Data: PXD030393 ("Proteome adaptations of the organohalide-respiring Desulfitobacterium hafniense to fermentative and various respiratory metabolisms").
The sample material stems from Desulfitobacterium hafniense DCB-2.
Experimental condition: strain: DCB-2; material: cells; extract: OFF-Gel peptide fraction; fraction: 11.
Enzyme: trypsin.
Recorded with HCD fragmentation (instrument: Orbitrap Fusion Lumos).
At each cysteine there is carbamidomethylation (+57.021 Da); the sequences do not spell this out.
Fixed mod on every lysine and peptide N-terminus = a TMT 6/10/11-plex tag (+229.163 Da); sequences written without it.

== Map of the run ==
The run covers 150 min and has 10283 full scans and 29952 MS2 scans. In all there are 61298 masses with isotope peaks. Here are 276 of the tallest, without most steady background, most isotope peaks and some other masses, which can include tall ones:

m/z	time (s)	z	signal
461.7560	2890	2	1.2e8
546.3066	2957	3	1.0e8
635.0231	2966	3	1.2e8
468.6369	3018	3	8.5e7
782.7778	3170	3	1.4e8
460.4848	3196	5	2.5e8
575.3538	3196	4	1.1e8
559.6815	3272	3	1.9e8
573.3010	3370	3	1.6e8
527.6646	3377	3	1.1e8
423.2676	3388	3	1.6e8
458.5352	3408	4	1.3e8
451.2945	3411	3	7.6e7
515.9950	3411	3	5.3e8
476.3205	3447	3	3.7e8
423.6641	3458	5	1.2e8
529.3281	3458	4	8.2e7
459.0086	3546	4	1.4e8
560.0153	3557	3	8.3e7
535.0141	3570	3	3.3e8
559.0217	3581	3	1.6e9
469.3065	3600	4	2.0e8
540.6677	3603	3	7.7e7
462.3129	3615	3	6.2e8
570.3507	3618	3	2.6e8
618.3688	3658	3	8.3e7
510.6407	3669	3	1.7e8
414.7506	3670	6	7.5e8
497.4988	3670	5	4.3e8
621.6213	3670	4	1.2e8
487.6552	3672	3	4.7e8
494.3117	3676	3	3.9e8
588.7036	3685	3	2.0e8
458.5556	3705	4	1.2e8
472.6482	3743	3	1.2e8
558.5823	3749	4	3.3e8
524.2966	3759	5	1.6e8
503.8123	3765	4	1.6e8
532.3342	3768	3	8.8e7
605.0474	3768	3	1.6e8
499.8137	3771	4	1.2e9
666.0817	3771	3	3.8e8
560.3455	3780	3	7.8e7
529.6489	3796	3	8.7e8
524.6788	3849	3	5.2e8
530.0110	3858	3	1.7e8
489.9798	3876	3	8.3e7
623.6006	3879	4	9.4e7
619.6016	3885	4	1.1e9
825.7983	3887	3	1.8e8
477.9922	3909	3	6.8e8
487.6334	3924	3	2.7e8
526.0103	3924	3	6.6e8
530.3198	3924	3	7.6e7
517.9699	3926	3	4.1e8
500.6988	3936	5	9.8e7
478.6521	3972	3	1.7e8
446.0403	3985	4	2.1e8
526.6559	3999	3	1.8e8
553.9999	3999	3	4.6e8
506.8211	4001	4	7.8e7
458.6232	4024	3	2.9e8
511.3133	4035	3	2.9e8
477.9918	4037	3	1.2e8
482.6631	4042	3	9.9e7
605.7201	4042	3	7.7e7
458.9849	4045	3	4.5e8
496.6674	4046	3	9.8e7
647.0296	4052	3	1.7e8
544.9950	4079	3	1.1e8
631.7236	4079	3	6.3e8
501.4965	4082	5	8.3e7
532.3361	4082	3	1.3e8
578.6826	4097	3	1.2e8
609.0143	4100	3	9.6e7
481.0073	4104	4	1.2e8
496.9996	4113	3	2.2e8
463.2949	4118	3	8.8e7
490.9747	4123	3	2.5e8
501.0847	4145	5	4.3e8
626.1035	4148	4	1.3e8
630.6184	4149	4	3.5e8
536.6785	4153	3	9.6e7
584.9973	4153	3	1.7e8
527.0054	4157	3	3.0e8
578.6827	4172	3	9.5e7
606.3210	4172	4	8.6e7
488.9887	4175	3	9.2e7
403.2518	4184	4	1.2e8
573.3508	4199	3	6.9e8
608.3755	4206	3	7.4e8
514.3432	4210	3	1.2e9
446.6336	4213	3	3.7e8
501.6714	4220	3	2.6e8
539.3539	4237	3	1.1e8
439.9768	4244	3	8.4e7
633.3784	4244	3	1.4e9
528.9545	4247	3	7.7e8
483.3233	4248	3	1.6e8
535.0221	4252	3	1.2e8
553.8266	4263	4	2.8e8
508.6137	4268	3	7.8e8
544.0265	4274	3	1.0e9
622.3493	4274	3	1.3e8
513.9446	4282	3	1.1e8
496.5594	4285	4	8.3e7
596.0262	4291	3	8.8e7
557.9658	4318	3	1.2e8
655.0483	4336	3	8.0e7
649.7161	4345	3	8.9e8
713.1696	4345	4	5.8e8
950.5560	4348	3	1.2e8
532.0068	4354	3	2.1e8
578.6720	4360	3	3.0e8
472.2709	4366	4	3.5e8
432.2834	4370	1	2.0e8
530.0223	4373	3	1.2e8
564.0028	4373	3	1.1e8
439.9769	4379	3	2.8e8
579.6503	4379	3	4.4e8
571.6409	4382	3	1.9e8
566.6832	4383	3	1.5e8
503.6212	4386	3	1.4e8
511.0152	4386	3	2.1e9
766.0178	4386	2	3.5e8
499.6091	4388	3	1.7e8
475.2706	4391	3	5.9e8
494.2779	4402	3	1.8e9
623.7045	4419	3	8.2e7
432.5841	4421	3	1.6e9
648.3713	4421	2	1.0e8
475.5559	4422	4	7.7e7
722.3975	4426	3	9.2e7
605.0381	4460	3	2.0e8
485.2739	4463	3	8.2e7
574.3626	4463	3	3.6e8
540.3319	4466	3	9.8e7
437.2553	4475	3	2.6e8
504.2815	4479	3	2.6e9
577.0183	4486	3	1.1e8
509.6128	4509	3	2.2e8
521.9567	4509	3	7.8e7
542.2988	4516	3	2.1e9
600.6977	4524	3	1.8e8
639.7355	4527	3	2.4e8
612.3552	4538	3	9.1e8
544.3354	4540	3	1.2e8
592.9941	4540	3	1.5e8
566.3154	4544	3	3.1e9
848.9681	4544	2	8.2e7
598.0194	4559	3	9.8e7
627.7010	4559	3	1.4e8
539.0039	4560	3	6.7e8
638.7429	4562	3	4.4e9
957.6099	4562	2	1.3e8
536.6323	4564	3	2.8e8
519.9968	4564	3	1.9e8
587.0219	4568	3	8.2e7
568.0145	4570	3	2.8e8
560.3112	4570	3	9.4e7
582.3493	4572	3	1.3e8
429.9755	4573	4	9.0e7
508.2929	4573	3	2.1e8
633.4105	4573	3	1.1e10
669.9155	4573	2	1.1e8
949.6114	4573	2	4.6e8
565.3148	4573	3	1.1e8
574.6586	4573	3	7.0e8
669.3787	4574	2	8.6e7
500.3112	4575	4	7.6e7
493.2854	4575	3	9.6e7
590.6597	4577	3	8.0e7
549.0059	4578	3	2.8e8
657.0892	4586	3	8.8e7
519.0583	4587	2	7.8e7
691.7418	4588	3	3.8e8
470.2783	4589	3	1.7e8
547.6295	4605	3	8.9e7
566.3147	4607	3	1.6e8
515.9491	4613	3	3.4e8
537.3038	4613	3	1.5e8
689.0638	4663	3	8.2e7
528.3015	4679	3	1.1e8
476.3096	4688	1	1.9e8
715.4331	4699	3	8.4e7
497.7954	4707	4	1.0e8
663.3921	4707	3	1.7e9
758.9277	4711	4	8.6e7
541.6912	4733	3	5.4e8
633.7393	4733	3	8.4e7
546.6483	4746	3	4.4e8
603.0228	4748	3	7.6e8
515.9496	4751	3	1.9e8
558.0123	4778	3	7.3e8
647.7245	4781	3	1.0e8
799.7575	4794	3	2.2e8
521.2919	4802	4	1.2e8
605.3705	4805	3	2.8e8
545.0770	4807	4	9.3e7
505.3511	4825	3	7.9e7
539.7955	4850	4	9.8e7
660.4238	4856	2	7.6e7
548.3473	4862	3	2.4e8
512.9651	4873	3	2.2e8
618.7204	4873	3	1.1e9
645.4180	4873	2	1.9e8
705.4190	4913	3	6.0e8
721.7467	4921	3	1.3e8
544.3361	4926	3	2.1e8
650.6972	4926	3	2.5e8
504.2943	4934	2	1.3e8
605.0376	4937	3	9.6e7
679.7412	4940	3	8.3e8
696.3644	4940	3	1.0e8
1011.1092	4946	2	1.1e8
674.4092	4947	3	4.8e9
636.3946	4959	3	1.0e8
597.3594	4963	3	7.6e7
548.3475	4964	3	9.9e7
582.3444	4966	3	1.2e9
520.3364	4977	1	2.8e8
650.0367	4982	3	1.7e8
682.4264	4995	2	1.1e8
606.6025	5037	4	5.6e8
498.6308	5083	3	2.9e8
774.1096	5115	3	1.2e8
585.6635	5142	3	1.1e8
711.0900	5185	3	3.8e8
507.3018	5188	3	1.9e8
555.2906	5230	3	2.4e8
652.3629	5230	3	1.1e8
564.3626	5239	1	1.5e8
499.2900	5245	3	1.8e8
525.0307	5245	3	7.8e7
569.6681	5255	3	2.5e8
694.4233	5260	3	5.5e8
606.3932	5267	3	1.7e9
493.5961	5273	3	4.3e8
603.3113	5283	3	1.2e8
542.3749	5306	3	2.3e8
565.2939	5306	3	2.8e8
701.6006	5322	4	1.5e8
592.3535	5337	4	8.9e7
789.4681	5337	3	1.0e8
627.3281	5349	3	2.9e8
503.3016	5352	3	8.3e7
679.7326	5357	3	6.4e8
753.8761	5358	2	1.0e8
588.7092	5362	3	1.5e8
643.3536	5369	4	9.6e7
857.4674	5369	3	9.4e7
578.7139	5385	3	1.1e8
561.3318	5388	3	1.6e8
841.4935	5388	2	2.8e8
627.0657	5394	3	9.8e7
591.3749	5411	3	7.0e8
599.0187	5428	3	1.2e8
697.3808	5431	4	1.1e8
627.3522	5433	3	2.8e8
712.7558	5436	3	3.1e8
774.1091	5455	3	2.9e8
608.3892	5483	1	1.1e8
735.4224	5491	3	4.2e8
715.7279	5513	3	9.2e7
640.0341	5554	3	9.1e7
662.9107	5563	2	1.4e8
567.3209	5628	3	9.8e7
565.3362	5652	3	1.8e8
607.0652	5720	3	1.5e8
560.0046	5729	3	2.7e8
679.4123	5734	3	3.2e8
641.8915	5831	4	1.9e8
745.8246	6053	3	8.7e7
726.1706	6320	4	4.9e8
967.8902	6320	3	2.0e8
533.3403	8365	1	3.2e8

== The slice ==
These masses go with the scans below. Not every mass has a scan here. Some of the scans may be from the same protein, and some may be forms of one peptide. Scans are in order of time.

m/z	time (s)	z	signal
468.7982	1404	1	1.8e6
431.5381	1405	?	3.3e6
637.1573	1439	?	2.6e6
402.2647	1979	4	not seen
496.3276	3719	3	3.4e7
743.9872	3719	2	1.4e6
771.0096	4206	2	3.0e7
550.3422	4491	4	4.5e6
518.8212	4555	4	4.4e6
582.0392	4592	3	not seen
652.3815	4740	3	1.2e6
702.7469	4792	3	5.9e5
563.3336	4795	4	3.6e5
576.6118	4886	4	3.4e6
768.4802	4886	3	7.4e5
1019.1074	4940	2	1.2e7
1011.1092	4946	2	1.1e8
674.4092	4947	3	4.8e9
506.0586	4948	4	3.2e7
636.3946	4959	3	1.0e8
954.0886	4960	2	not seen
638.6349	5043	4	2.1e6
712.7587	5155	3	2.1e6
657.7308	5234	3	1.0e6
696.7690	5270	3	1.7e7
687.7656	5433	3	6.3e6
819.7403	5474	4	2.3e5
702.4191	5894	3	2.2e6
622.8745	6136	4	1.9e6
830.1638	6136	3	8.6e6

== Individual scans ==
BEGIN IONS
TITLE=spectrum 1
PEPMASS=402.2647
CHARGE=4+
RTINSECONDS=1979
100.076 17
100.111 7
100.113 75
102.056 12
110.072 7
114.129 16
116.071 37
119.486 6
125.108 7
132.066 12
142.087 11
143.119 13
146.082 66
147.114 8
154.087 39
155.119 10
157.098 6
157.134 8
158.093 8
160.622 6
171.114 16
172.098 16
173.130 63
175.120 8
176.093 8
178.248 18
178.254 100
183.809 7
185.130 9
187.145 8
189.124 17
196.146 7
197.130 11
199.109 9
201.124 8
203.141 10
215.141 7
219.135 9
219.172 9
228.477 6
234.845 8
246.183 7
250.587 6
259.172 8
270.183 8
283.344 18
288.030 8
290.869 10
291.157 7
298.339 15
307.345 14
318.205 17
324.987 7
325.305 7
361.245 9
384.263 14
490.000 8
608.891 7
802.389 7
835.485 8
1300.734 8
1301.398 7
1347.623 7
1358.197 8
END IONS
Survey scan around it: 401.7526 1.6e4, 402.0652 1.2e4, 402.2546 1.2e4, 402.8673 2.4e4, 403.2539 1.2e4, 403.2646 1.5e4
Peptide call: no peptide assigned

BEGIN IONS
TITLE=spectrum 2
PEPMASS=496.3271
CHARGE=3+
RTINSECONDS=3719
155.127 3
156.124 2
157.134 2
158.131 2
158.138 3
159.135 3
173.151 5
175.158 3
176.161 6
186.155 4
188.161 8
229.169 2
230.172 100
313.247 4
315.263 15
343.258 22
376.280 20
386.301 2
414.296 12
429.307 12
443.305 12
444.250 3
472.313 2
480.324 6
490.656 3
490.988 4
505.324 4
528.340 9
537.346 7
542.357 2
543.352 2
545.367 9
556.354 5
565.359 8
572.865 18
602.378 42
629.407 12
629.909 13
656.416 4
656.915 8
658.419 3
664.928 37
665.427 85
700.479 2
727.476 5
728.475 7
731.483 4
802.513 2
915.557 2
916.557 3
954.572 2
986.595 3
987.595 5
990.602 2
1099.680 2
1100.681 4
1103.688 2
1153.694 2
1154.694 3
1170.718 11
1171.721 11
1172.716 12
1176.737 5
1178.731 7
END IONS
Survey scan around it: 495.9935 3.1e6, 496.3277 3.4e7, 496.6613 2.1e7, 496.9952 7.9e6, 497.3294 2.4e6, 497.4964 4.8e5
Peptide call: LANKPQ[Deamidated]K
P(correct): 99%
Other candidates: none
Protein: Large ribosomal subunit protein uL3 (rplC, Q250N2)
Explained peaks: y1 (376.280), y2 (505.324), y3 (602.378), y4++ (480.324), y5++ (537.346), y6++ (572.865), b1 (343.258), b2 (414.296), b3 (528.340), b4++ (443.305), b6++ (556.354), a1 (315.263), a2 (386.301), parent-NH3+++ (490.656), int ANK (543.352), tag ion (230.172), parent-NH3+++ isotope (490.988)

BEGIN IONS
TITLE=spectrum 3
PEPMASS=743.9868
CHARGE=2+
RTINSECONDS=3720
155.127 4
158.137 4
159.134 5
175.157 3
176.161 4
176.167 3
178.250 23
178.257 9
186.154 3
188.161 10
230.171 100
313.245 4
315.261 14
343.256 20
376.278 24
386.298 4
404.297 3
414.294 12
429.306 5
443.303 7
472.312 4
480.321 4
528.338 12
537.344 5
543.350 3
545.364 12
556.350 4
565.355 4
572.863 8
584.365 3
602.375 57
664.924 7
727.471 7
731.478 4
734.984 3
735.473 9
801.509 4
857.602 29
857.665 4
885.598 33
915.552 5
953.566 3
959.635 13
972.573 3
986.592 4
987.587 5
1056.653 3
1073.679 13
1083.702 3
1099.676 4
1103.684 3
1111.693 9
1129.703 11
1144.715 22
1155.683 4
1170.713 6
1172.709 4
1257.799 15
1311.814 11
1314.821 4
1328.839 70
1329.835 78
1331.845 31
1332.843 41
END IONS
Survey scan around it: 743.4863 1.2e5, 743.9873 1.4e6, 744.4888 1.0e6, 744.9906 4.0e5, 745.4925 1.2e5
The same neutral mass as scan 2, at another charge and at about the same time. Recurring here: that scan's b3, b4++, b6++, y1, y3, y4++, y5++ and y6++.
Peptide call: LANKPQ[Deamidated]K
P(correct): 95%
Other candidates: none
Protein: Large ribosomal subunit protein uL3 (rplC, Q250N2)
Explained peaks: y1 (376.278), y3 (602.375), y4 (959.635), y4++ (480.321), y5 (1073.679), y5++ (537.344), y6 (1144.715), y6++ (572.863), b1 (343.256), b2 (414.294), b3 (528.338), b4 (885.598), b4++ (443.303), b6 (1111.693), b6++ (556.350), y3-H2O (584.365), y5-NH3 (1056.653), a1 (315.261), a2 (386.298), a4 (857.602), a6 (1083.702), parent-H2O++ (734.984), parent-NH3++ (735.473), int ANK (543.350), tag ion (230.171)

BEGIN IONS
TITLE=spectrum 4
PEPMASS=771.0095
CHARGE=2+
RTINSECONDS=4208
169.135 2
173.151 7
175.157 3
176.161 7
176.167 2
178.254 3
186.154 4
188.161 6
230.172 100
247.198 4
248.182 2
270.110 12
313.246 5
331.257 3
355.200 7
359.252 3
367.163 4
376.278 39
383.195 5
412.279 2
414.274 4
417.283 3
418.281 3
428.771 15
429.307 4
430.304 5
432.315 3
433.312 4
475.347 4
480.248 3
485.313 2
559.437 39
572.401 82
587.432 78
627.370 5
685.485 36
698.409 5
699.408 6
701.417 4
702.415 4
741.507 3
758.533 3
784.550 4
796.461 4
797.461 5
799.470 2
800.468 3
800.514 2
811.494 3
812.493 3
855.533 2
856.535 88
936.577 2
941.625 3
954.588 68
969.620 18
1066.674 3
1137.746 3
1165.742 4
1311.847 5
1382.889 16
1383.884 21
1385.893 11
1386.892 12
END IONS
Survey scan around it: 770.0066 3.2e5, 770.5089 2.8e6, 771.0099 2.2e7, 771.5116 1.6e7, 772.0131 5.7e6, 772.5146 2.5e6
Peptide call: KPGDIPVK
P(correct): 99%
Other candidates: none
Protein: ABC transporter substrate-binding protein (Dhaf_4553, B8FWQ6)
Explained peaks: y1 (376.278), y2 (475.347), y3 (572.401), y4 (685.485), y5 (800.514), y7 (954.588), b1 (587.432), b3 (741.507), b4 (856.535), b4++ (428.771), b5 (969.620), b5++ (485.313), b6 (1066.674), b7 (1165.742), y1-NH3 (359.252), y7-H2O (936.577), a1 (559.437), a5 (941.625), a7 (1137.746), int PGD (270.110), int PGDI (383.195), int PGDIP (480.248), tag ion (230.172)

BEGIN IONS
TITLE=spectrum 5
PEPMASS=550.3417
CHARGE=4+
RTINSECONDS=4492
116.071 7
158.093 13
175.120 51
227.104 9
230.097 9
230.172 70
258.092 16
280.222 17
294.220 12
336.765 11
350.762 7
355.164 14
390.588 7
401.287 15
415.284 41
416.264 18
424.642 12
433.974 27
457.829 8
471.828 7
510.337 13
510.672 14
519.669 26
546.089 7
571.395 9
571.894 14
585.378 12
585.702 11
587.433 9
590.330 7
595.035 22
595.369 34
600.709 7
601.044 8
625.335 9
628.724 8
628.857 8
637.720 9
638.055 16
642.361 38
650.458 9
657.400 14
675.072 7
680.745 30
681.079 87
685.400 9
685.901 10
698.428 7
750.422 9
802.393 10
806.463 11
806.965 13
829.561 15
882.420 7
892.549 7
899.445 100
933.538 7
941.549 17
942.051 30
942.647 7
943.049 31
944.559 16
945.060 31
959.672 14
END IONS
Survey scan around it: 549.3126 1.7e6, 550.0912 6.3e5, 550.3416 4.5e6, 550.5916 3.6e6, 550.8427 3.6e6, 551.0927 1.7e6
Peptide call: KIEIKPCPEQLR
P(correct): 99%
Other candidates: none
Protein: Adenine deaminase (ade, B8FPU4)
Explained peaks: y1 (175.120), y3 (416.264), y5 (642.361), y6 (802.393), y7 (899.445), y8++ (628.857), y9++ (685.400), y11++ (806.463), b1 (587.433), b1++ (294.220), b2++ (350.762), b3 (829.561), b3++ (415.284), b4 (942.647), b4++ (471.828), b5++ (650.458), b5+++ (433.974), b7+++ (519.669), b9+++ (595.035), b10+++ (637.720), y1-NH3 (158.093), y5-NH3 (625.335), y7-NH3 (882.420), parent-NH3++++ (546.089), int PE (227.104), int PC-CO (230.097), int PC (258.092), int PEQ (355.164), tag ion (230.172), b9+++ isotope (595.369), b10+++ isotope (638.055), y9++ isotope (685.901), y11++ isotope (806.965)

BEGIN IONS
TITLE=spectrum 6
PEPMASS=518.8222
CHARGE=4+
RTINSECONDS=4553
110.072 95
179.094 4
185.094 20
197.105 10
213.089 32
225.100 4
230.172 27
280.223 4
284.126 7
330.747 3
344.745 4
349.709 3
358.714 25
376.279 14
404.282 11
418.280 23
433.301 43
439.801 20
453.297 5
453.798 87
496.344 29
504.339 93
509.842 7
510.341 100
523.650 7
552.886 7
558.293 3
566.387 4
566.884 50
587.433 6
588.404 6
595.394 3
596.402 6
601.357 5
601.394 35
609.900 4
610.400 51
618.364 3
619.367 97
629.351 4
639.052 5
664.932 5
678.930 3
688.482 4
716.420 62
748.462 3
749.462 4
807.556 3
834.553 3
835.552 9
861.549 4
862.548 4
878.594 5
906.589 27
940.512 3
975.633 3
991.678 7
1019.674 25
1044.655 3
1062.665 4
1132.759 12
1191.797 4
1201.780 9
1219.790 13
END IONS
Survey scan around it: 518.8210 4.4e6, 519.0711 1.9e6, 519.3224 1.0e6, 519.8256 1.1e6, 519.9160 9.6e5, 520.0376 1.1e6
Peptide call: KTFAIISHPDAGK
P(correct): 99%
Other candidates: none
Protein: Peptide chain release factor 3 (prfC, B8G1M0)
Explained peaks: y1 (376.279), y2 (433.301), y3 (504.339), y4 (619.367), y5 (716.420), y5++ (358.714), y7 (940.512), b1 (587.433), b2 (688.482), b2++ (344.745), b3 (835.552), b3++ (418.280), b4 (906.589), b4++ (453.798), b5 (1019.674), b5++ (510.341), b6 (1132.759), b6++ (566.884), b7 (1219.790), b7++ (610.400), b8++ (678.930), b10+++ (523.650), y4-H2O (601.357), y5-H2O++ (349.709), b7-H2O (1201.780), b7-H2O++ (601.394), a3 (807.556), a4 (878.594), a5 (991.678), a7 (1191.797), int PD-CO (185.094), int SH-CO (197.105), int PD (213.089), int SH (225.100), int PDA (284.126), immonium H (110.072), tag ion (230.172)

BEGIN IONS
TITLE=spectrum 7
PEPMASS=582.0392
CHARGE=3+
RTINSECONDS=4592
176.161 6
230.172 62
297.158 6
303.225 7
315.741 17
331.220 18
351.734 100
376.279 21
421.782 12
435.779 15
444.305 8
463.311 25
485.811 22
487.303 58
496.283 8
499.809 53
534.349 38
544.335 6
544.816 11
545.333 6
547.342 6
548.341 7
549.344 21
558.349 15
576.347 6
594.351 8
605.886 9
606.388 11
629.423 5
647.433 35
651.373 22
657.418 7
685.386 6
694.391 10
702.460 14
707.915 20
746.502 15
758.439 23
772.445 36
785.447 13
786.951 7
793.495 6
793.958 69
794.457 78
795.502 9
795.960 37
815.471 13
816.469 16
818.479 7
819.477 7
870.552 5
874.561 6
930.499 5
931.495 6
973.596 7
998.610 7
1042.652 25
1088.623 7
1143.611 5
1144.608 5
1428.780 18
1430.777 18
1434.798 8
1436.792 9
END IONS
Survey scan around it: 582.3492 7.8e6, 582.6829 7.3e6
Peptide call: KDPAQVLASK
P(correct): 99%
Other candidates: none
Protein: Uncharacterized protein (Dhaf_3720, B8FRH6)
Explained peaks: y1 (376.279), y2 (463.311), y3 (534.349), y4 (647.433), y5 (746.502), y6 (874.561), y8 (1042.652), b2 (702.460), b2++ (351.734), b4 (870.552), b4++ (435.779), b5 (998.610), b5++ (499.809), b6++ (549.344), b7++ (605.886), y4-H2O (629.423), int PAQ (297.158), tag ion (230.172), b7++ isotope (606.388)

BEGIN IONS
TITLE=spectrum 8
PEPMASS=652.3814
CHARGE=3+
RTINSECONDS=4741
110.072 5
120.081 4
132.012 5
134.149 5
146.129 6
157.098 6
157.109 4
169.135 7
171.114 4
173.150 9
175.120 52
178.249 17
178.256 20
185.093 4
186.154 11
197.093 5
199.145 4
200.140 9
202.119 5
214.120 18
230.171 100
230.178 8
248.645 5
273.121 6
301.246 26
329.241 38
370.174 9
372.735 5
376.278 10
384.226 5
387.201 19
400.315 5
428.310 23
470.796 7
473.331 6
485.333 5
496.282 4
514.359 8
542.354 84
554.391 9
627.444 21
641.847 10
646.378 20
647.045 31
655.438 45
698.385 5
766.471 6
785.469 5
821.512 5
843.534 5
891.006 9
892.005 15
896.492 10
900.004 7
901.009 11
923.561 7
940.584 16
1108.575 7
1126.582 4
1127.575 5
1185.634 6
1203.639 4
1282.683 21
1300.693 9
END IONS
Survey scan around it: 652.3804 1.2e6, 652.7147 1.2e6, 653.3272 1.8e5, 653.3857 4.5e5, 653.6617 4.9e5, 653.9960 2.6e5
Peptide call: VVNLP[Oxidation]SCPVKPDR
P(correct): 50%
Other candidates: none
Protein: Hydrogenase (NiFe) small subunit HydA (Dhaf_3271, B8G2D9), if the peptide is right
Explained peaks: y1 (175.120), y3 (387.201), y4++ (372.735), y5 (843.534), y6 (940.584), y6++ (470.796), y9 (1300.693), b1 (329.241), b2 (428.310), b3 (542.354), b4 (655.438), b12++ (891.006), y1-H2O (157.109), y2-NH3 (273.121), y3-NH3 (370.174), y6-NH3 (923.561), y9-H2O (1282.683), y9-H2O++ (641.847), y10-H2O++ (698.385), a1 (301.246), a2 (400.315), a3 (514.359), a4 (627.444), parent-H2O+++ (646.378), int VN (214.120), int PVK (554.391), int PVKPD (766.471), tag ion (230.171)

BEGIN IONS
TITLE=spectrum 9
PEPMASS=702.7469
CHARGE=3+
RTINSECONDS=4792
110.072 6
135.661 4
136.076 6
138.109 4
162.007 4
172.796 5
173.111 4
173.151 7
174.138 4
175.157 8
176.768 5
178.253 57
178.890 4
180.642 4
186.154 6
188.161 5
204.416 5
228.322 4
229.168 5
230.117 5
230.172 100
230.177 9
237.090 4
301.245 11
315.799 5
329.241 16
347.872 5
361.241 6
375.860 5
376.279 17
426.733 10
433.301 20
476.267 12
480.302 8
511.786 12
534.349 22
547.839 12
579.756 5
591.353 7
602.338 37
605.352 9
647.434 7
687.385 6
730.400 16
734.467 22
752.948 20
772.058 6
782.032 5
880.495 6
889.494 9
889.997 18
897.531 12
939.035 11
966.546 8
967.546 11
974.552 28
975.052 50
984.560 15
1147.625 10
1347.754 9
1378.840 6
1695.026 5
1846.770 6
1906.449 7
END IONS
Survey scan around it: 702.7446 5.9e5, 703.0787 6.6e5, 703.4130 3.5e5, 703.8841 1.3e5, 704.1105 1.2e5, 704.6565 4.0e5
Peptide call: VSADKYSYSLTGK
P(correct): 99%
Other candidates: none
Protein: Peptidoglycan-binding LysM (Dhaf_2152, B8FS48)
Explained peaks: y1 (376.279), y2 (433.301), y3 (534.349), y4 (647.434), y5 (734.467), y6 (897.531), y7 (984.560), y8 (1147.625), y9++ (752.948), y12++ (889.494), b1 (329.241), b4 (602.338), b5++ (480.302), b7++ (605.352), b9++ (730.400), y7-H2O (966.546), a1 (301.245), immonium Y (136.076), tag ion (230.172), y12++ isotope (889.997)

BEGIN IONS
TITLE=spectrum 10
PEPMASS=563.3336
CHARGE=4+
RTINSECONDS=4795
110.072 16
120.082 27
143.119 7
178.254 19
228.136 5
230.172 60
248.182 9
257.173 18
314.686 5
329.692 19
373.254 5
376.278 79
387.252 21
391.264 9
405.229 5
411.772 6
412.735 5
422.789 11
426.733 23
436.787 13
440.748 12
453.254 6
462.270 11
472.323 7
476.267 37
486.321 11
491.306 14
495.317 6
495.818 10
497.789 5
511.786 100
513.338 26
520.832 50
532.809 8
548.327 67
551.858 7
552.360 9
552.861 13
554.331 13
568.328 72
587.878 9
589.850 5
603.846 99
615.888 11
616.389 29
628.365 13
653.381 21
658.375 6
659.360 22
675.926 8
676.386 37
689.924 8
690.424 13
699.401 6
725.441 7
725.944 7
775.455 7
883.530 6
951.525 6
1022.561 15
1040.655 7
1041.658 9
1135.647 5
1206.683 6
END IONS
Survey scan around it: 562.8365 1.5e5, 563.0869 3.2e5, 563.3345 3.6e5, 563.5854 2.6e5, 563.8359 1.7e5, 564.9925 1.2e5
Peptide call: AAHGTNAVAIAVVAVQGDK
P(correct): 99%
Other candidates: none
Protein: Uncharacterized protein (Dhaf_3720, B8FRH6)
Explained peaks: y1 (376.278), y2 (491.306), y3 (548.327), y4 (676.386), y5 (775.455), b7++ (426.733), b8 (951.525), b8++ (476.267), b9 (1022.561), b9++ (511.786), b10 (1135.647), b10++ (568.328), b11 (1206.683), b11++ (603.846), b12++ (653.381), y4-H2O (658.375), y4-NH3 (659.360), y4-H2O++ (329.692), int VQ (228.136), immonium H (110.072), tag ion (230.172)

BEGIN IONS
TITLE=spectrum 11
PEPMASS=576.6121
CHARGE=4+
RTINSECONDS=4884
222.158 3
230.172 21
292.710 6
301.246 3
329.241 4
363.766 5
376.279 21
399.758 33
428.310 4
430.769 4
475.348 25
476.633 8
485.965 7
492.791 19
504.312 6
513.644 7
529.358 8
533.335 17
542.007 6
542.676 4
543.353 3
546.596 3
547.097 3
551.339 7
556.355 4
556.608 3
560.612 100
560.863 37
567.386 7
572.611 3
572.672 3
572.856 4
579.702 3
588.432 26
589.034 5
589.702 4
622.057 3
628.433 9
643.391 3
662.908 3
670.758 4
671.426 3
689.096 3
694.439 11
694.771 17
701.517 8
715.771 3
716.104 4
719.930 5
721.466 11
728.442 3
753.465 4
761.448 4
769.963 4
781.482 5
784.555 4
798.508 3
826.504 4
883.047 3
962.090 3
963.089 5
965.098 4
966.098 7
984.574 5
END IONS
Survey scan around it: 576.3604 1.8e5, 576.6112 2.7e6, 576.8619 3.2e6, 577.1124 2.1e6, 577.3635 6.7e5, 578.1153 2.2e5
Peptide call: VVRVDADKNM[Oxidation]ILVK
P(correct): 99%
Other candidates: none
Protein: Large ribosomal subunit protein uL3 (rplC, Q250N2)
Explained peaks: y1 (376.279), y2 (475.348), y3 (588.432), y4 (701.517), y9++ (753.465), b1 (329.241), b2 (428.310), b3++ (292.710), b5 (798.508), b5++ (399.758), b7 (984.574), b7++ (492.791), b8++ (671.426), b9++ (728.442), b9+++ (485.965), b11+++ (572.672), b13+++ (643.391), y5-CH4SO (784.555), y9-CH4SO++ (721.466), b3-NH3 (567.386), b5-NH3 (781.482), b8-NH3++ (662.908), b9-NH3++ (719.930), a1 (301.246), parent-CH4SO++++ (560.612), tag ion (230.172), parent-CH4SO++++ isotope (560.863)

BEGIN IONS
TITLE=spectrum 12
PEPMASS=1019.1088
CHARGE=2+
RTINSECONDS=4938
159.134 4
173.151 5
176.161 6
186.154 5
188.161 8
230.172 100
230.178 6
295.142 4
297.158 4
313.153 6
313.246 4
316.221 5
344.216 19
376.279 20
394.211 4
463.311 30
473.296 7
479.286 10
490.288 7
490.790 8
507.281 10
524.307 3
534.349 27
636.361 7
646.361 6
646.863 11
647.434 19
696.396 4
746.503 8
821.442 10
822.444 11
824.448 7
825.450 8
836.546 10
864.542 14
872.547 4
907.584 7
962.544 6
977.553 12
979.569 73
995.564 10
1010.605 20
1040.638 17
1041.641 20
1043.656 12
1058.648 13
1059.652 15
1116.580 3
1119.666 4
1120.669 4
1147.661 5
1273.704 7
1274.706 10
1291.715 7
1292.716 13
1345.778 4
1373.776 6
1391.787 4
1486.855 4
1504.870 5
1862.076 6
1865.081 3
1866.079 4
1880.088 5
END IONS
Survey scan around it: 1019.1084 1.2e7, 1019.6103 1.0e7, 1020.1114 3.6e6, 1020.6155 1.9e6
Peptide call: NYKDP[Oxidation]AQVLASK
P(correct): 35%
Other candidates: none
Protein: Uncharacterized protein (Dhaf_3720, B8FRH6), if the peptide is right
Explained peaks: y1 (376.279), y2 (463.311), y3 (534.349), y4 (647.434), y5 (746.503), y8 (1058.648), b1 (344.216), b2 (507.281), b3 (864.542), b4 (979.569), b7 (1291.715), b7++ (646.361), y8-H2O (1040.638), b4-NH3 (962.544), b7-H2O (1273.704), b9-NH3 (1486.855), a1 (316.221), a2 (479.286), a3 (836.546), parent-NH3++ (1010.605), int P[Oxidation]AQ (313.153), int KD (473.296), int YKD (636.361), tag ion (230.172), y8-H2O isotope (1041.641), y8 isotope (1059.652), b7-H2O isotope (1274.706)

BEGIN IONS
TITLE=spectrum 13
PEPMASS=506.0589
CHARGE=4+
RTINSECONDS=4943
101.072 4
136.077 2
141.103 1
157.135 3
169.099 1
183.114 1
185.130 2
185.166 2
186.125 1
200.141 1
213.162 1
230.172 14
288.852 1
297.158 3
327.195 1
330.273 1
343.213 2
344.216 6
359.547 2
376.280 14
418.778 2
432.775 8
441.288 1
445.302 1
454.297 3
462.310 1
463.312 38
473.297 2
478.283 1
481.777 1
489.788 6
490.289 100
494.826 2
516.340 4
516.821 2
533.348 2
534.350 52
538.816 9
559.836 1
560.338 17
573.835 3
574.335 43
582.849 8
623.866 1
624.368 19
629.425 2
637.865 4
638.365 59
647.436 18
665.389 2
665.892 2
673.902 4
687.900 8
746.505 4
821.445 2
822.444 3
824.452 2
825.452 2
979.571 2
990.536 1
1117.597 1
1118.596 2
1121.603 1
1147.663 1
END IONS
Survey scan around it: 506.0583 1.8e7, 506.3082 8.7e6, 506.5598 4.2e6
Against scan 7, the neutral mass is about 277.11 Da heavier. The peaks in common include that scan's y1, y2, y3, y4 and y5. Moved by the same mass, divided by the ion's charge: scan 7's b2 to 979.571 (b4 here), b2++ to 490.289 (b4++ here), b4 to 1147.663 (b6 here), b4++ to 574.335 (b6++ here), b5++ to 638.365 (b7++ here).
Peptide call: NYKDPAQVLASK
P(correct): 99%
Other candidates: none
Protein: Uncharacterized protein (Dhaf_3720, B8FRH6)
Explained peaks: y1 (376.280), y2 (463.312), y3 (534.350), y4 (647.436), y5 (746.505), b1 (344.216), b3++ (432.775), b4 (979.571), b4++ (490.289), b5++ (538.816), b6 (1147.663), b6++ (574.335), b7++ (638.365), b8++ (687.900), y2-H2O (445.302), y3-H2O (516.340), y4-H2O (629.425), b4-NH3++ (481.777), int PA-CO (141.103), int LA-CO (157.135), int PA (169.099), int LA (185.130), int VL-CO (185.166), int VL (213.162), int PAQ (297.158), int KD (473.297), immonium Q (101.072), immonium Y (136.077), tag ion (230.172)

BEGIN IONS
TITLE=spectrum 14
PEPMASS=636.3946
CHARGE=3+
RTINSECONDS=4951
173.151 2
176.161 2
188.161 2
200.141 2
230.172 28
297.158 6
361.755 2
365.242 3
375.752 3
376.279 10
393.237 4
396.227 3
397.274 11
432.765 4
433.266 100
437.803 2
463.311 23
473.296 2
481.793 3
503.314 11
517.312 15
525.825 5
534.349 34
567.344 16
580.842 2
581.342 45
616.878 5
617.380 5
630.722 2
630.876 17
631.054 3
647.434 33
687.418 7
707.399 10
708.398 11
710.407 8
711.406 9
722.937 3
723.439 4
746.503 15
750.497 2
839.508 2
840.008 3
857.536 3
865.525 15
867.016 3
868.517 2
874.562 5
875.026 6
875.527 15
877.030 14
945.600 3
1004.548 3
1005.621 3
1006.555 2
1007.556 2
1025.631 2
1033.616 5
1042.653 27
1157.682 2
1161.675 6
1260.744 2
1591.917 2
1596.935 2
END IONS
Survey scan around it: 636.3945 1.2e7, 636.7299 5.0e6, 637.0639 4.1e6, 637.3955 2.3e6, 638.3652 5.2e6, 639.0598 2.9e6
Against scan 13, the neutral mass is about 114.04 Da lighter. Shared peaks include scan 13's y1, y2, y3, y4 and y5. Shifted by that mass, divided by the ion's charge: that scan's b3++ to 375.752 (b2++ here), b4 to 865.525 (b3 here), b4++ to 433.266 (b3++ here), b5++ to 481.793 (b4++ here), b6 to 1033.616 (b5 here).
Peptide call: YKDPAQVLASK
P(correct): 99%
Other candidates: none
Protein: Uncharacterized protein (Dhaf_3720, B8FRH6)
Explained peaks: y1 (376.279), y2 (463.311), y3 (534.349), y4 (647.434), y5 (746.503), y6 (874.562), y7 (945.600), y8 (1042.653), y9 (1157.682), b1 (393.237), b2 (750.497), b2++ (375.752), b3 (865.525), b3++ (433.266), b4++ (481.793), b5 (1033.616), b5++ (517.312), b6 (1161.675), b6++ (581.342), b7 (1260.744), b7++ (630.876), b8++ (687.418), b9++ (722.937), y6-NH3 (857.536), y8-NH3 (1025.631), a1 (365.242), a5 (1005.621), parent-NH3+++ (630.722), int PAQ (297.158), int PAQV (396.227), int KD (473.296), tag ion (230.172), parent-NH3+++ isotope (631.054), b9++ isotope (723.439)

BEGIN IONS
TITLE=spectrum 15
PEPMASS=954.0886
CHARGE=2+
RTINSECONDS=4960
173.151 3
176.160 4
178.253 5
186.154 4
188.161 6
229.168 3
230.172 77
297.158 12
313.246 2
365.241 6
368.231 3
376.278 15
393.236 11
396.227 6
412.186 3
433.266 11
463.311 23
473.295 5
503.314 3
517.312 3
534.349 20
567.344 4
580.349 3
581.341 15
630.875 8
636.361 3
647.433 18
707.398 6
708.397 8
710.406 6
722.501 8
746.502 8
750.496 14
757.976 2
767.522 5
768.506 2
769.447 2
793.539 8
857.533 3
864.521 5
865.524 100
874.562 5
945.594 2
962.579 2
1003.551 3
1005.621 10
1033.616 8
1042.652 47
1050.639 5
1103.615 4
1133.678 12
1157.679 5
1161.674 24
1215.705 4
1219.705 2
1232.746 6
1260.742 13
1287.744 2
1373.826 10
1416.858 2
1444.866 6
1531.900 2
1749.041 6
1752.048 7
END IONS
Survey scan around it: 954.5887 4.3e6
Same neutral mass as scan 14, in a different charge state and at about the same time. Recurring here: that scan's y2, y3, y4, y5, y6, y7, y8 and y9.
Peptide call: YKDPAQVLASK
P(correct): 99%
Other candidates: none
Protein: Uncharacterized protein (Dhaf_3720, B8FRH6)
Explained peaks: y1 (376.278), y2 (463.311), y3 (534.349), y4 (647.433), y5 (746.502), y6 (874.562), y7 (945.594), y8 (1042.652), y9 (1157.679), y10++ (757.976), b1 (393.236), b2 (750.496), b3 (865.524), b4 (962.579), b5 (1033.616), b5++ (517.312), b6 (1161.674), b6++ (581.341), b7 (1260.742), b7++ (630.875), b8 (1373.826), b9 (1444.866), b10 (1531.900), y6-NH3 (857.533), a1 (365.241), a2 (722.501), a5 (1005.621), a6 (1133.678), a7 (1232.746), int PAQ (297.158), int PAQV (396.227), int DPAQ (412.186), int KD (473.295), int PAQVLA (580.349), tag ion (230.172)

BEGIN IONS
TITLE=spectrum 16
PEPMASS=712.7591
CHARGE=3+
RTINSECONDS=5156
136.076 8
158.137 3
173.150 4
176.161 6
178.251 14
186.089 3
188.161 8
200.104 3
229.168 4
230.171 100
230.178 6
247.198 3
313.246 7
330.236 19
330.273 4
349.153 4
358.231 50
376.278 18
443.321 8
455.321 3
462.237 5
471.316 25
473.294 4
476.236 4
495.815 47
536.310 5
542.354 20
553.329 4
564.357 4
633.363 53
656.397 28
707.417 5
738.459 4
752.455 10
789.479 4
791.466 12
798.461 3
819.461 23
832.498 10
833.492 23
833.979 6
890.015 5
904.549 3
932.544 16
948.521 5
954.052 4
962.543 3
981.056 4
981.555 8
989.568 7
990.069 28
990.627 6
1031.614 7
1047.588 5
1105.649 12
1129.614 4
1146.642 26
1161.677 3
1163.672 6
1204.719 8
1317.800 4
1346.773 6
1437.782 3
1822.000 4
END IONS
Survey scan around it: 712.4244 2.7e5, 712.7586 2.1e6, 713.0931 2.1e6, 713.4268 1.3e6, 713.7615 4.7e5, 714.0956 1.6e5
Peptide call: QIANYLVDKPCK
P(correct): 99%
Other candidates: none
Protein: Putative restriction endonuclease domain-containing protein (Dhaf_4198, B8FTW3)
Explained peaks: y1 (376.278), y2 (536.310), y3 (633.363), y4 (990.627), y4++ (495.815), y5 (1105.649), y5++ (553.329), y6 (1204.719), y7 (1317.800), y11++ (890.015), b1 (358.231), b2 (471.316), b3 (542.354), b4 (656.397), b5 (819.461), b6 (932.544), b7 (1031.614), b8 (1146.642), b9++ (752.455), b8-NH3 (1129.614), a1 (330.236), a2 (443.321), a5 (791.466), a6 (904.549), int AN (186.089), int ANY (349.153), int KP (455.321), int IANY (462.237), int DK (473.294), immonium Y (136.076), tag ion (230.171)

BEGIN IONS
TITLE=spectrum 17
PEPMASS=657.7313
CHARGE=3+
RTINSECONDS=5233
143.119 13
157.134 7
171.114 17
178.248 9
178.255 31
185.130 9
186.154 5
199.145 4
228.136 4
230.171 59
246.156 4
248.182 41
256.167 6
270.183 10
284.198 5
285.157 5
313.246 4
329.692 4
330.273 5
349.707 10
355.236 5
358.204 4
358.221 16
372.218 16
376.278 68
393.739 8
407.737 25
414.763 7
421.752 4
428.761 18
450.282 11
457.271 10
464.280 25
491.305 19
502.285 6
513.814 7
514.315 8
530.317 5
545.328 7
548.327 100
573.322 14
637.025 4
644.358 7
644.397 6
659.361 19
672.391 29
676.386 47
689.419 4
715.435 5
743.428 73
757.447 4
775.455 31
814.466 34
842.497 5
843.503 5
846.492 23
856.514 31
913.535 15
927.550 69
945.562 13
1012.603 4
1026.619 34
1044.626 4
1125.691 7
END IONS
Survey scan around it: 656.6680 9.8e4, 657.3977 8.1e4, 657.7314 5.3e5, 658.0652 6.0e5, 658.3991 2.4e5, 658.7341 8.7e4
Relative to scan 10, the neutral mass is about 279.13 Da lighter. Shared peaks include that scan's y1, y2, y3, y4 and y5. Moved by the same mass: that scan's b8 to 672.391 (b5 here), b9 to 743.428 (b6 here), b10 to 856.514 (b7 here), b11 to 927.550 (b8 here).
Peptide call: GTNAVAIAVVAVQGDK
P(correct): 99%
Other candidates: none
Protein: Uncharacterized protein (Dhaf_3720, B8FRH6)
Explained peaks: y1 (376.278), y2 (491.305), y2++ (246.156), y3 (548.327), y4 (676.386), y5 (775.455), y6 (846.492), y7 (945.562), y8 (1044.626), b3 (502.285), b4 (573.322), b5 (672.391), b6 (743.428), b7 (856.514), b8 (927.550), b9 (1026.619), b10 (1125.691), y3-H2O (530.317), y4-NH3 (659.361), y4-H2O++ (329.692), y5-H2O (757.447), y7-H2O++ (464.280), y8-H2O++ (513.814), a4 (545.328), a5 (644.397), a6 (715.435), int AV-CO (143.119), int AI-CO (157.134), int AV (171.114), int AI (185.130), int VV (199.145), int VQ (228.136), int AIA (256.167), int AVV (270.183), int VAI (284.198), int NAV (285.157), int AVAI (355.236), tag ion (230.171), y8-H2O++ isotope (514.315)

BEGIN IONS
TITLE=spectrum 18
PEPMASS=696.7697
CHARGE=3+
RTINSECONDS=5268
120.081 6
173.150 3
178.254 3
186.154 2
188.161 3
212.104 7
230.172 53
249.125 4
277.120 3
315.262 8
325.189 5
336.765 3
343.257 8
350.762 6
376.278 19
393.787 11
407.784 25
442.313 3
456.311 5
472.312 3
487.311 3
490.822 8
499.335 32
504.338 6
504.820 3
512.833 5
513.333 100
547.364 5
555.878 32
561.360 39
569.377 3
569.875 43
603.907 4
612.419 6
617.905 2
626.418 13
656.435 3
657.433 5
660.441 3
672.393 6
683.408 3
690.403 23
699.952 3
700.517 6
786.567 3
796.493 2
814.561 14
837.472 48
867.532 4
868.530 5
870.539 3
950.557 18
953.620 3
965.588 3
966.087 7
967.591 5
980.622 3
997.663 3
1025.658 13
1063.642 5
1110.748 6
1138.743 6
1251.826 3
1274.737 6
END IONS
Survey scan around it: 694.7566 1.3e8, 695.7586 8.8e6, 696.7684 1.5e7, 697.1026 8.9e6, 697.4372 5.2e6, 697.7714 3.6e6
Peptide call: IKNPNLIFEGQK
P(correct): 99%
Other candidates: none
Protein: Peptidoglycan-binding LysM (Dhaf_2152, B8FS48)
Explained peaks: y1 (376.278), y2 (504.338), y3 (561.360), y4 (690.403), y5 (837.472), y6 (950.557), y7 (1063.642), y9 (1274.737), b1 (343.257), b2 (700.517), b2++ (350.762), b3 (814.561), b3++ (407.784), b4++ (456.311), b5 (1025.658), b5++ (513.333), b6 (1138.743), b6++ (569.875), b7 (1251.826), b7++ (626.418), b8++ (699.952), y2-NH3 (487.311), y4-H2O (672.393), b5-NH3++ (504.820), b7-NH3++ (617.905), a1 (315.262), a3 (786.567), a5 (997.663), a6 (1110.748), int NP (212.104), int FE-CO (249.125), int FE (277.120), int PNL (325.189), int KN (472.312), int KNPN (683.408), immonium F (120.081), tag ion (230.172)

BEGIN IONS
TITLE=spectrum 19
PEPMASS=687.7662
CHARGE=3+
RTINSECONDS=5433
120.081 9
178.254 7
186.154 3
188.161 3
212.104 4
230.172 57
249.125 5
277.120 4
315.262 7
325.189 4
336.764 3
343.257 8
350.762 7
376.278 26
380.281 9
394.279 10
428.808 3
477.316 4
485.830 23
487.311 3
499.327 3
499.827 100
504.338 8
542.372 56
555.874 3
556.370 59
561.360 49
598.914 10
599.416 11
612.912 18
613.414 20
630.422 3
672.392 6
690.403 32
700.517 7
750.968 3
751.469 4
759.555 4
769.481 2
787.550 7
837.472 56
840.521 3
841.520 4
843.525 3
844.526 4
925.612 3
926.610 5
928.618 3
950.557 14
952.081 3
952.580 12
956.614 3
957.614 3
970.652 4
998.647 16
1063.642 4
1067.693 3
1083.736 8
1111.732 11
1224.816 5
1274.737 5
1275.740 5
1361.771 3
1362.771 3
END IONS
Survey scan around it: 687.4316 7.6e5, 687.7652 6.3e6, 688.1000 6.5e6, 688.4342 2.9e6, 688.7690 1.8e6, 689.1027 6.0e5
Peptide call: LKSPNLIFEGQK
P(correct): 99%
Other candidates: none
Protein: Peptidoglycan-binding LysM (Dhaf_2273, B8FSU3)
Explained peaks: y1 (376.278), y2 (504.338), y3 (561.360), y4 (690.403), y5 (837.472), y6 (950.557), y7 (1063.642), y9 (1274.737), y10 (1361.771), b1 (343.257), b2 (700.517), b2++ (350.762), b3 (787.550), b3++ (394.279), b5 (998.647), b5++ (499.827), b6 (1111.732), b6++ (556.370), b7 (1224.816), b7++ (612.912), b9++ (750.968), y2-NH3 (487.311), y4-H2O (672.392), a1 (315.262), a3 (759.555), a5 (970.652), a6 (1083.736), int PN (212.104), int FE-CO (249.125), int FE (277.120), int PNL (325.189), immonium F (120.081), tag ion (230.172), b7++ isotope (613.414), b9++ isotope (751.469), y9 isotope (1275.740), y10 isotope (1362.771)

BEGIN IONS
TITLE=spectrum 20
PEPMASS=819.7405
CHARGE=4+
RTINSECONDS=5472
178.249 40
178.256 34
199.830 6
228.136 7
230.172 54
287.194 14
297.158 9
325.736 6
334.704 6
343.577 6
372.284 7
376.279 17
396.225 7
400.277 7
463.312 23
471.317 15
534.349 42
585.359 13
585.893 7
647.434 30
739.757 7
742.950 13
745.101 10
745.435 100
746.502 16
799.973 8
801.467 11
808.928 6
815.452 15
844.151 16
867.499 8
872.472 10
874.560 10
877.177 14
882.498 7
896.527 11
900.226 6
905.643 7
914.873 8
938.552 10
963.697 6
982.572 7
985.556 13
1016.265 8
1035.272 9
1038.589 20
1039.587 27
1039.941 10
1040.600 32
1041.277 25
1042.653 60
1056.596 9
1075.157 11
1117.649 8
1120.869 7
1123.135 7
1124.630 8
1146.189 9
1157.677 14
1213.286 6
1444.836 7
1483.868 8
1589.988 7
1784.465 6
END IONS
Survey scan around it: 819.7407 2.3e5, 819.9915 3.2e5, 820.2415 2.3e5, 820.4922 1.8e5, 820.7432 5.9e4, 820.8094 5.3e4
Relative to scan 13, the neutral mass is about 1254.73 Da heavier. The peaks in common include that scan's y1, y2, y3, y4 and y5. Shifted by that mass, divided by the ion's charge: that scan's b4++ to 1117.649 (b15++ here).
Peptide call: GLANTEGLAAKNYKDPAQVLASK
P(correct): 99%
Other candidates: none
Protein: Uncharacterized protein (Dhaf_3720, B8FRH6)
Explained peaks: y1 (376.279), y2 (463.312), y3 (534.349), y4 (647.434), y5 (746.502), y6 (874.560), y8 (1042.653), y9 (1157.677), y12++ (896.527), y13++ (1075.157), y15++ (1146.189), b1 (287.194), b2 (400.277), b3 (471.317), b4 (585.359), b6 (815.452), b7 (872.472), b8 (985.556), b9 (1056.596), b11++ (742.950), b12++ (799.973), b15++ (1117.649), b15+++ (745.435), b17+++ (801.467), b18+++ (844.151), b19+++ (877.177), b20+++ (914.873), b21+++ (938.552), b9-H2O (1038.589), a2 (372.284), int QV (228.136), int PAQ (297.158), int PAQV (396.225), tag ion (230.172)

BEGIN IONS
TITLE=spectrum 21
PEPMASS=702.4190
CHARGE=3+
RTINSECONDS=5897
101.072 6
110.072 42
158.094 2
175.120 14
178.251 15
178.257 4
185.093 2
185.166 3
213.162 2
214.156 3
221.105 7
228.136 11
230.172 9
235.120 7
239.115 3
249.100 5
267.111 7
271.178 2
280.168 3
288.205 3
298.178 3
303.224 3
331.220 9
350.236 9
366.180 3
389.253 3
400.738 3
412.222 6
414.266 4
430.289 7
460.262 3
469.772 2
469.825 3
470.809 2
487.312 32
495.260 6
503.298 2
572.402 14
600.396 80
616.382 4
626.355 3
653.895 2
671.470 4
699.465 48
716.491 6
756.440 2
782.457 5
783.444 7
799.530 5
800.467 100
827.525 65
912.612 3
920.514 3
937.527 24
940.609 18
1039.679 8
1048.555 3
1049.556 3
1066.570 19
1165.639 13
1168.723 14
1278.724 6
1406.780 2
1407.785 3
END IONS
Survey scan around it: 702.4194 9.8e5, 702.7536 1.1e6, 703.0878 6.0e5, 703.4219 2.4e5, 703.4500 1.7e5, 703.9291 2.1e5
Peptide call: TVGIVQIVEHPSLNTIR
P(correct): 99%
Other candidates: none
Protein: ABC transporter substrate-binding protein (Dhaf_4553, B8FWQ6)
Explained peaks: y1 (175.120), y2 (288.205), y3 (389.253), y4 (503.298), y5 (616.382), y7 (800.467), y7++ (400.738), y8 (937.527), y9 (1066.570), y10 (1165.639), y11 (1278.724), y12 (1406.780), b1 (331.220), b2 (430.289), b3 (487.312), b4 (600.396), b5 (699.465), b6 (827.525), b7 (940.609), b8 (1039.679), b9 (1168.723), y1-NH3 (158.094), y2-NH3 (271.178), y7-H2O (782.457), y7-NH3 (783.444), y8-H2O++ (460.262), y9-H2O (1048.555), a1 (303.224), a4 (572.402), a5 (671.470), a6 (799.530), a7 (912.612), int PS (185.093), int IV-CO (185.166), int IV (213.162), int VQ (228.136), int HP (235.120), int EH-CO (239.115), int EH-H2O (249.100), int EH (267.111), int PSL-H2O (280.168), int PSL (298.178), int VEH (366.180), int PSLN (412.222), int PSLNTI (626.355), immonium Q (101.072), immonium H (110.072), tag ion (230.172), y9-H2O isotope (1049.556), y12 isotope (1407.785)

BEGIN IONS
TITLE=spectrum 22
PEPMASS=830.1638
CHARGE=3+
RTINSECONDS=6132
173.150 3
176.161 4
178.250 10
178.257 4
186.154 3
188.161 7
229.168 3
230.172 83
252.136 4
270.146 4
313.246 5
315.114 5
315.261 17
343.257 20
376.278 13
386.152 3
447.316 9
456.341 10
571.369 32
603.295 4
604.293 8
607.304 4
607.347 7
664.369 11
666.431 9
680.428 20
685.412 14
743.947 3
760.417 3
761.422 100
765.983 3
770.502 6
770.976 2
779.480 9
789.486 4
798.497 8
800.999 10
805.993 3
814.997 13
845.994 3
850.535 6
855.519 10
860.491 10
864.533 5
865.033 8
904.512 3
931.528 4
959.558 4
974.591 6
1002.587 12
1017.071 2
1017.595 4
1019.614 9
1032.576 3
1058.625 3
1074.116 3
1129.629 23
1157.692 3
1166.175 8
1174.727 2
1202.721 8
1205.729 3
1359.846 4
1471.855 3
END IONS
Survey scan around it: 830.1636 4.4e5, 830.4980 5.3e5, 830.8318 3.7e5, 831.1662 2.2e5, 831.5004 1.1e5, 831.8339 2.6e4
Peptide call: ILDNLGFKPTAVPGCAK
P(correct): 99%
Other candidates: none
Protein: Aspartokinase (Dhaf_3659, B8FQY9)
Explained peaks: y1 (376.278), y2 (447.316), y3 (607.347), y4 (664.369), y5 (761.422), y6 (860.491), y7 (931.528), y8 (1032.576), y9 (1129.629), y10++ (743.947), y12++ (845.994), y14++ (959.558), y15++ (1017.071), b1 (343.257), b2 (456.341), b3 (571.369), b4 (685.412), b5 (798.497), b6 (855.519), b7 (1002.587), b8 (1359.846), b8++ (680.428), b10++ (779.480), b11++ (814.997), b12++ (864.533), b11-H2O++ (805.993), a1 (315.261), a5 (770.502), a7 (974.591), int PTA-H2O (252.136), int PTA (270.146), int PGC (315.114), int PGCA (386.152), tag ion (230.172), b12++ isotope (865.033)

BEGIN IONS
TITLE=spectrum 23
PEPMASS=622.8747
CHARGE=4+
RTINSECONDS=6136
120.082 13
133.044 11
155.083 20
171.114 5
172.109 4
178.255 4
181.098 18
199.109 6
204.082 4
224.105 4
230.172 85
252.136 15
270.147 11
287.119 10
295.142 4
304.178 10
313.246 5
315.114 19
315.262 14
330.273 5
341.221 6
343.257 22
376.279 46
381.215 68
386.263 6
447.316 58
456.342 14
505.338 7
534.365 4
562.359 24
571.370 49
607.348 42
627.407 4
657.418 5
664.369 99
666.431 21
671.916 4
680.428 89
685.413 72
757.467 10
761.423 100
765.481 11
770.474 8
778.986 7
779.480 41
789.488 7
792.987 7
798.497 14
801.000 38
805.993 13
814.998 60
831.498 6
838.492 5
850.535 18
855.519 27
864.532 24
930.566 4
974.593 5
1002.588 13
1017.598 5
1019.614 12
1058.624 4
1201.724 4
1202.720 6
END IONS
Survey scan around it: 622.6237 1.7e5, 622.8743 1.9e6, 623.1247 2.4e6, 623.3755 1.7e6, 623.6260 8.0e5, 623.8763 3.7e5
Same neutral mass as scan 22, in a different charge state and at about the same time. The peaks in common include that scan's b10++, b11++, b12++, y1, y2, y3, y4 and y5.
Peptide call: ILDNLGFKPTAVPGCAK
P(correct): 99%
Other candidates: none
Protein: Aspartokinase (Dhaf_3659, B8FQY9)
Explained peaks: y1 (376.279), y2 (447.316), y3 (607.348), y3++ (304.178), y4 (664.369), y5 (761.423), y5++ (381.215), b1 (343.257), b2 (456.342), b3 (571.370), b4 (685.413), b5 (798.497), b6 (855.519), b7 (1002.588), b8++ (680.428), b10++ (779.480), b11++ (814.998), b12++ (864.532), b6-NH3 (838.492), b8-NH3++ (671.916), b10-H2O++ (770.474), b11-H2O++ (805.993), a1 (315.262), a4 (657.418), a7 (974.593), int PG (155.083), int LG (171.114), int PT-H2O (181.098), int PT (199.109), int PTA-H2O (252.136), int PTA (270.147), int PGC (315.114), int FK (505.338), int GFK (562.359), int KPTA (627.407), immonium F (120.082), immonium C(cam) (133.044), tag ion (230.172)

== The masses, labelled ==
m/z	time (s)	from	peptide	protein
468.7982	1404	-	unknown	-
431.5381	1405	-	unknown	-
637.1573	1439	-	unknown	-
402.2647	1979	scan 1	unknown	-
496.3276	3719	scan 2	LANKPQ[Deamidated]K	rplC
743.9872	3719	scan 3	LANKPQ[Deamidated]K	rplC
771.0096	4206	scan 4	KPGDIPVK	ABC transporter substrate-binding protein (B8FWQ6)
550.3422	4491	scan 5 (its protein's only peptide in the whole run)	KIEIKPCPEQLR	ade (rests on one peptide)
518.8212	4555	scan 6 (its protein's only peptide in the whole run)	KTFAIISHPDAGK	prfC (rests on one peptide)
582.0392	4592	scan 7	KDPAQVLASK	Uncharacterized protein (B8FRH6)
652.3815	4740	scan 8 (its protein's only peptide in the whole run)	VVNLP[Oxidation]SCPVKPDR (uncertain)	Hydrogenase (NiFe) small subunit HydA (B8G2D9), if the peptide is right (rests on one peptide)
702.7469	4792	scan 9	VSADKYSYSLTGK	Peptidoglycan-binding LysM (B8FS48)
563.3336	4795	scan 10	AAHGTNAVAIAVVAVQGDK	Uncharacterized protein (B8FRH6)
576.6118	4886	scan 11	VVRVDADKNM[Oxidation]ILVK	rplC
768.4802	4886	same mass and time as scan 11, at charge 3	VVRVDADKNM[Oxidation]ILVK	rplC
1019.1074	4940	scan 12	NYKDP[Oxidation]AQVLASK (only a guess)	Uncharacterized protein (B8FRH6), if the peptide is right
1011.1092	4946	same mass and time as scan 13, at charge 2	NYKDPAQVLASK	Uncharacterized protein (B8FRH6)
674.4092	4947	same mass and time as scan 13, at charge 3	NYKDPAQVLASK	Uncharacterized protein (B8FRH6)
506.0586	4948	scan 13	NYKDPAQVLASK	Uncharacterized protein (B8FRH6)
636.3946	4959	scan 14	YKDPAQVLASK	Uncharacterized protein (B8FRH6)
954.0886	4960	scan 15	YKDPAQVLASK	Uncharacterized protein (B8FRH6)
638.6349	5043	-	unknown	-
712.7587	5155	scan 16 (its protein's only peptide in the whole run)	QIANYLVDKPCK	Putative restriction endonuclease domain-containing protein (B8FTW3) (rests on one peptide)
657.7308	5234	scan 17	GTNAVAIAVVAVQGDK	Uncharacterized protein (B8FRH6)
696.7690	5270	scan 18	IKNPNLIFEGQK	Peptidoglycan-binding LysM (B8FS48)
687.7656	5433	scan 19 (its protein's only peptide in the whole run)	LKSPNLIFEGQK	Peptidoglycan-binding LysM (B8FSU3) (rests on one peptide)
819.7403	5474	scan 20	GLANTEGLAAKNYKDPAQVLASK	Uncharacterized protein (B8FRH6)
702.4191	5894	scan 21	TVGIVQIVEHPSLNTIR	ABC transporter substrate-binding protein (B8FWQ6)
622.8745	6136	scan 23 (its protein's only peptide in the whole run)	ILDNLGFKPTAVPGCAK	Aspartokinase (B8FQY9) (rests on one peptide)
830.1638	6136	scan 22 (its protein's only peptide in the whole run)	ILDNLGFKPTAVPGCAK	Aspartokinase (B8FQY9) (rests on one peptide)

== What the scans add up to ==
- Scans 2, 3 and 11: 2 peptides of Large ribosomal subunit protein uL3 (rplC, Q250N2). These scans cover residues 63-69 and 179-192 of its 212 residues.
- Scans 4 and 21: 2 peptides of ABC transporter substrate-binding protein (Dhaf_4553, B8FWQ6). These scans cover residues 35-51 and 287-294 of its 329 residues.
- Scans 7, 10, 13, 14, 15, 17 and 20: 6 peptides of Uncharacterized protein (Dhaf_3720, B8FRH6). These scans cover residues 44-62 and 81-103 of its 183 residues. Scan 12 may belong here too.
- Scans 9 and 18: 2 peptides of Peptidoglycan-binding LysM (Dhaf_2152, B8FS48). These scans cover residues 28-40 and 318-329 of its 334 residues.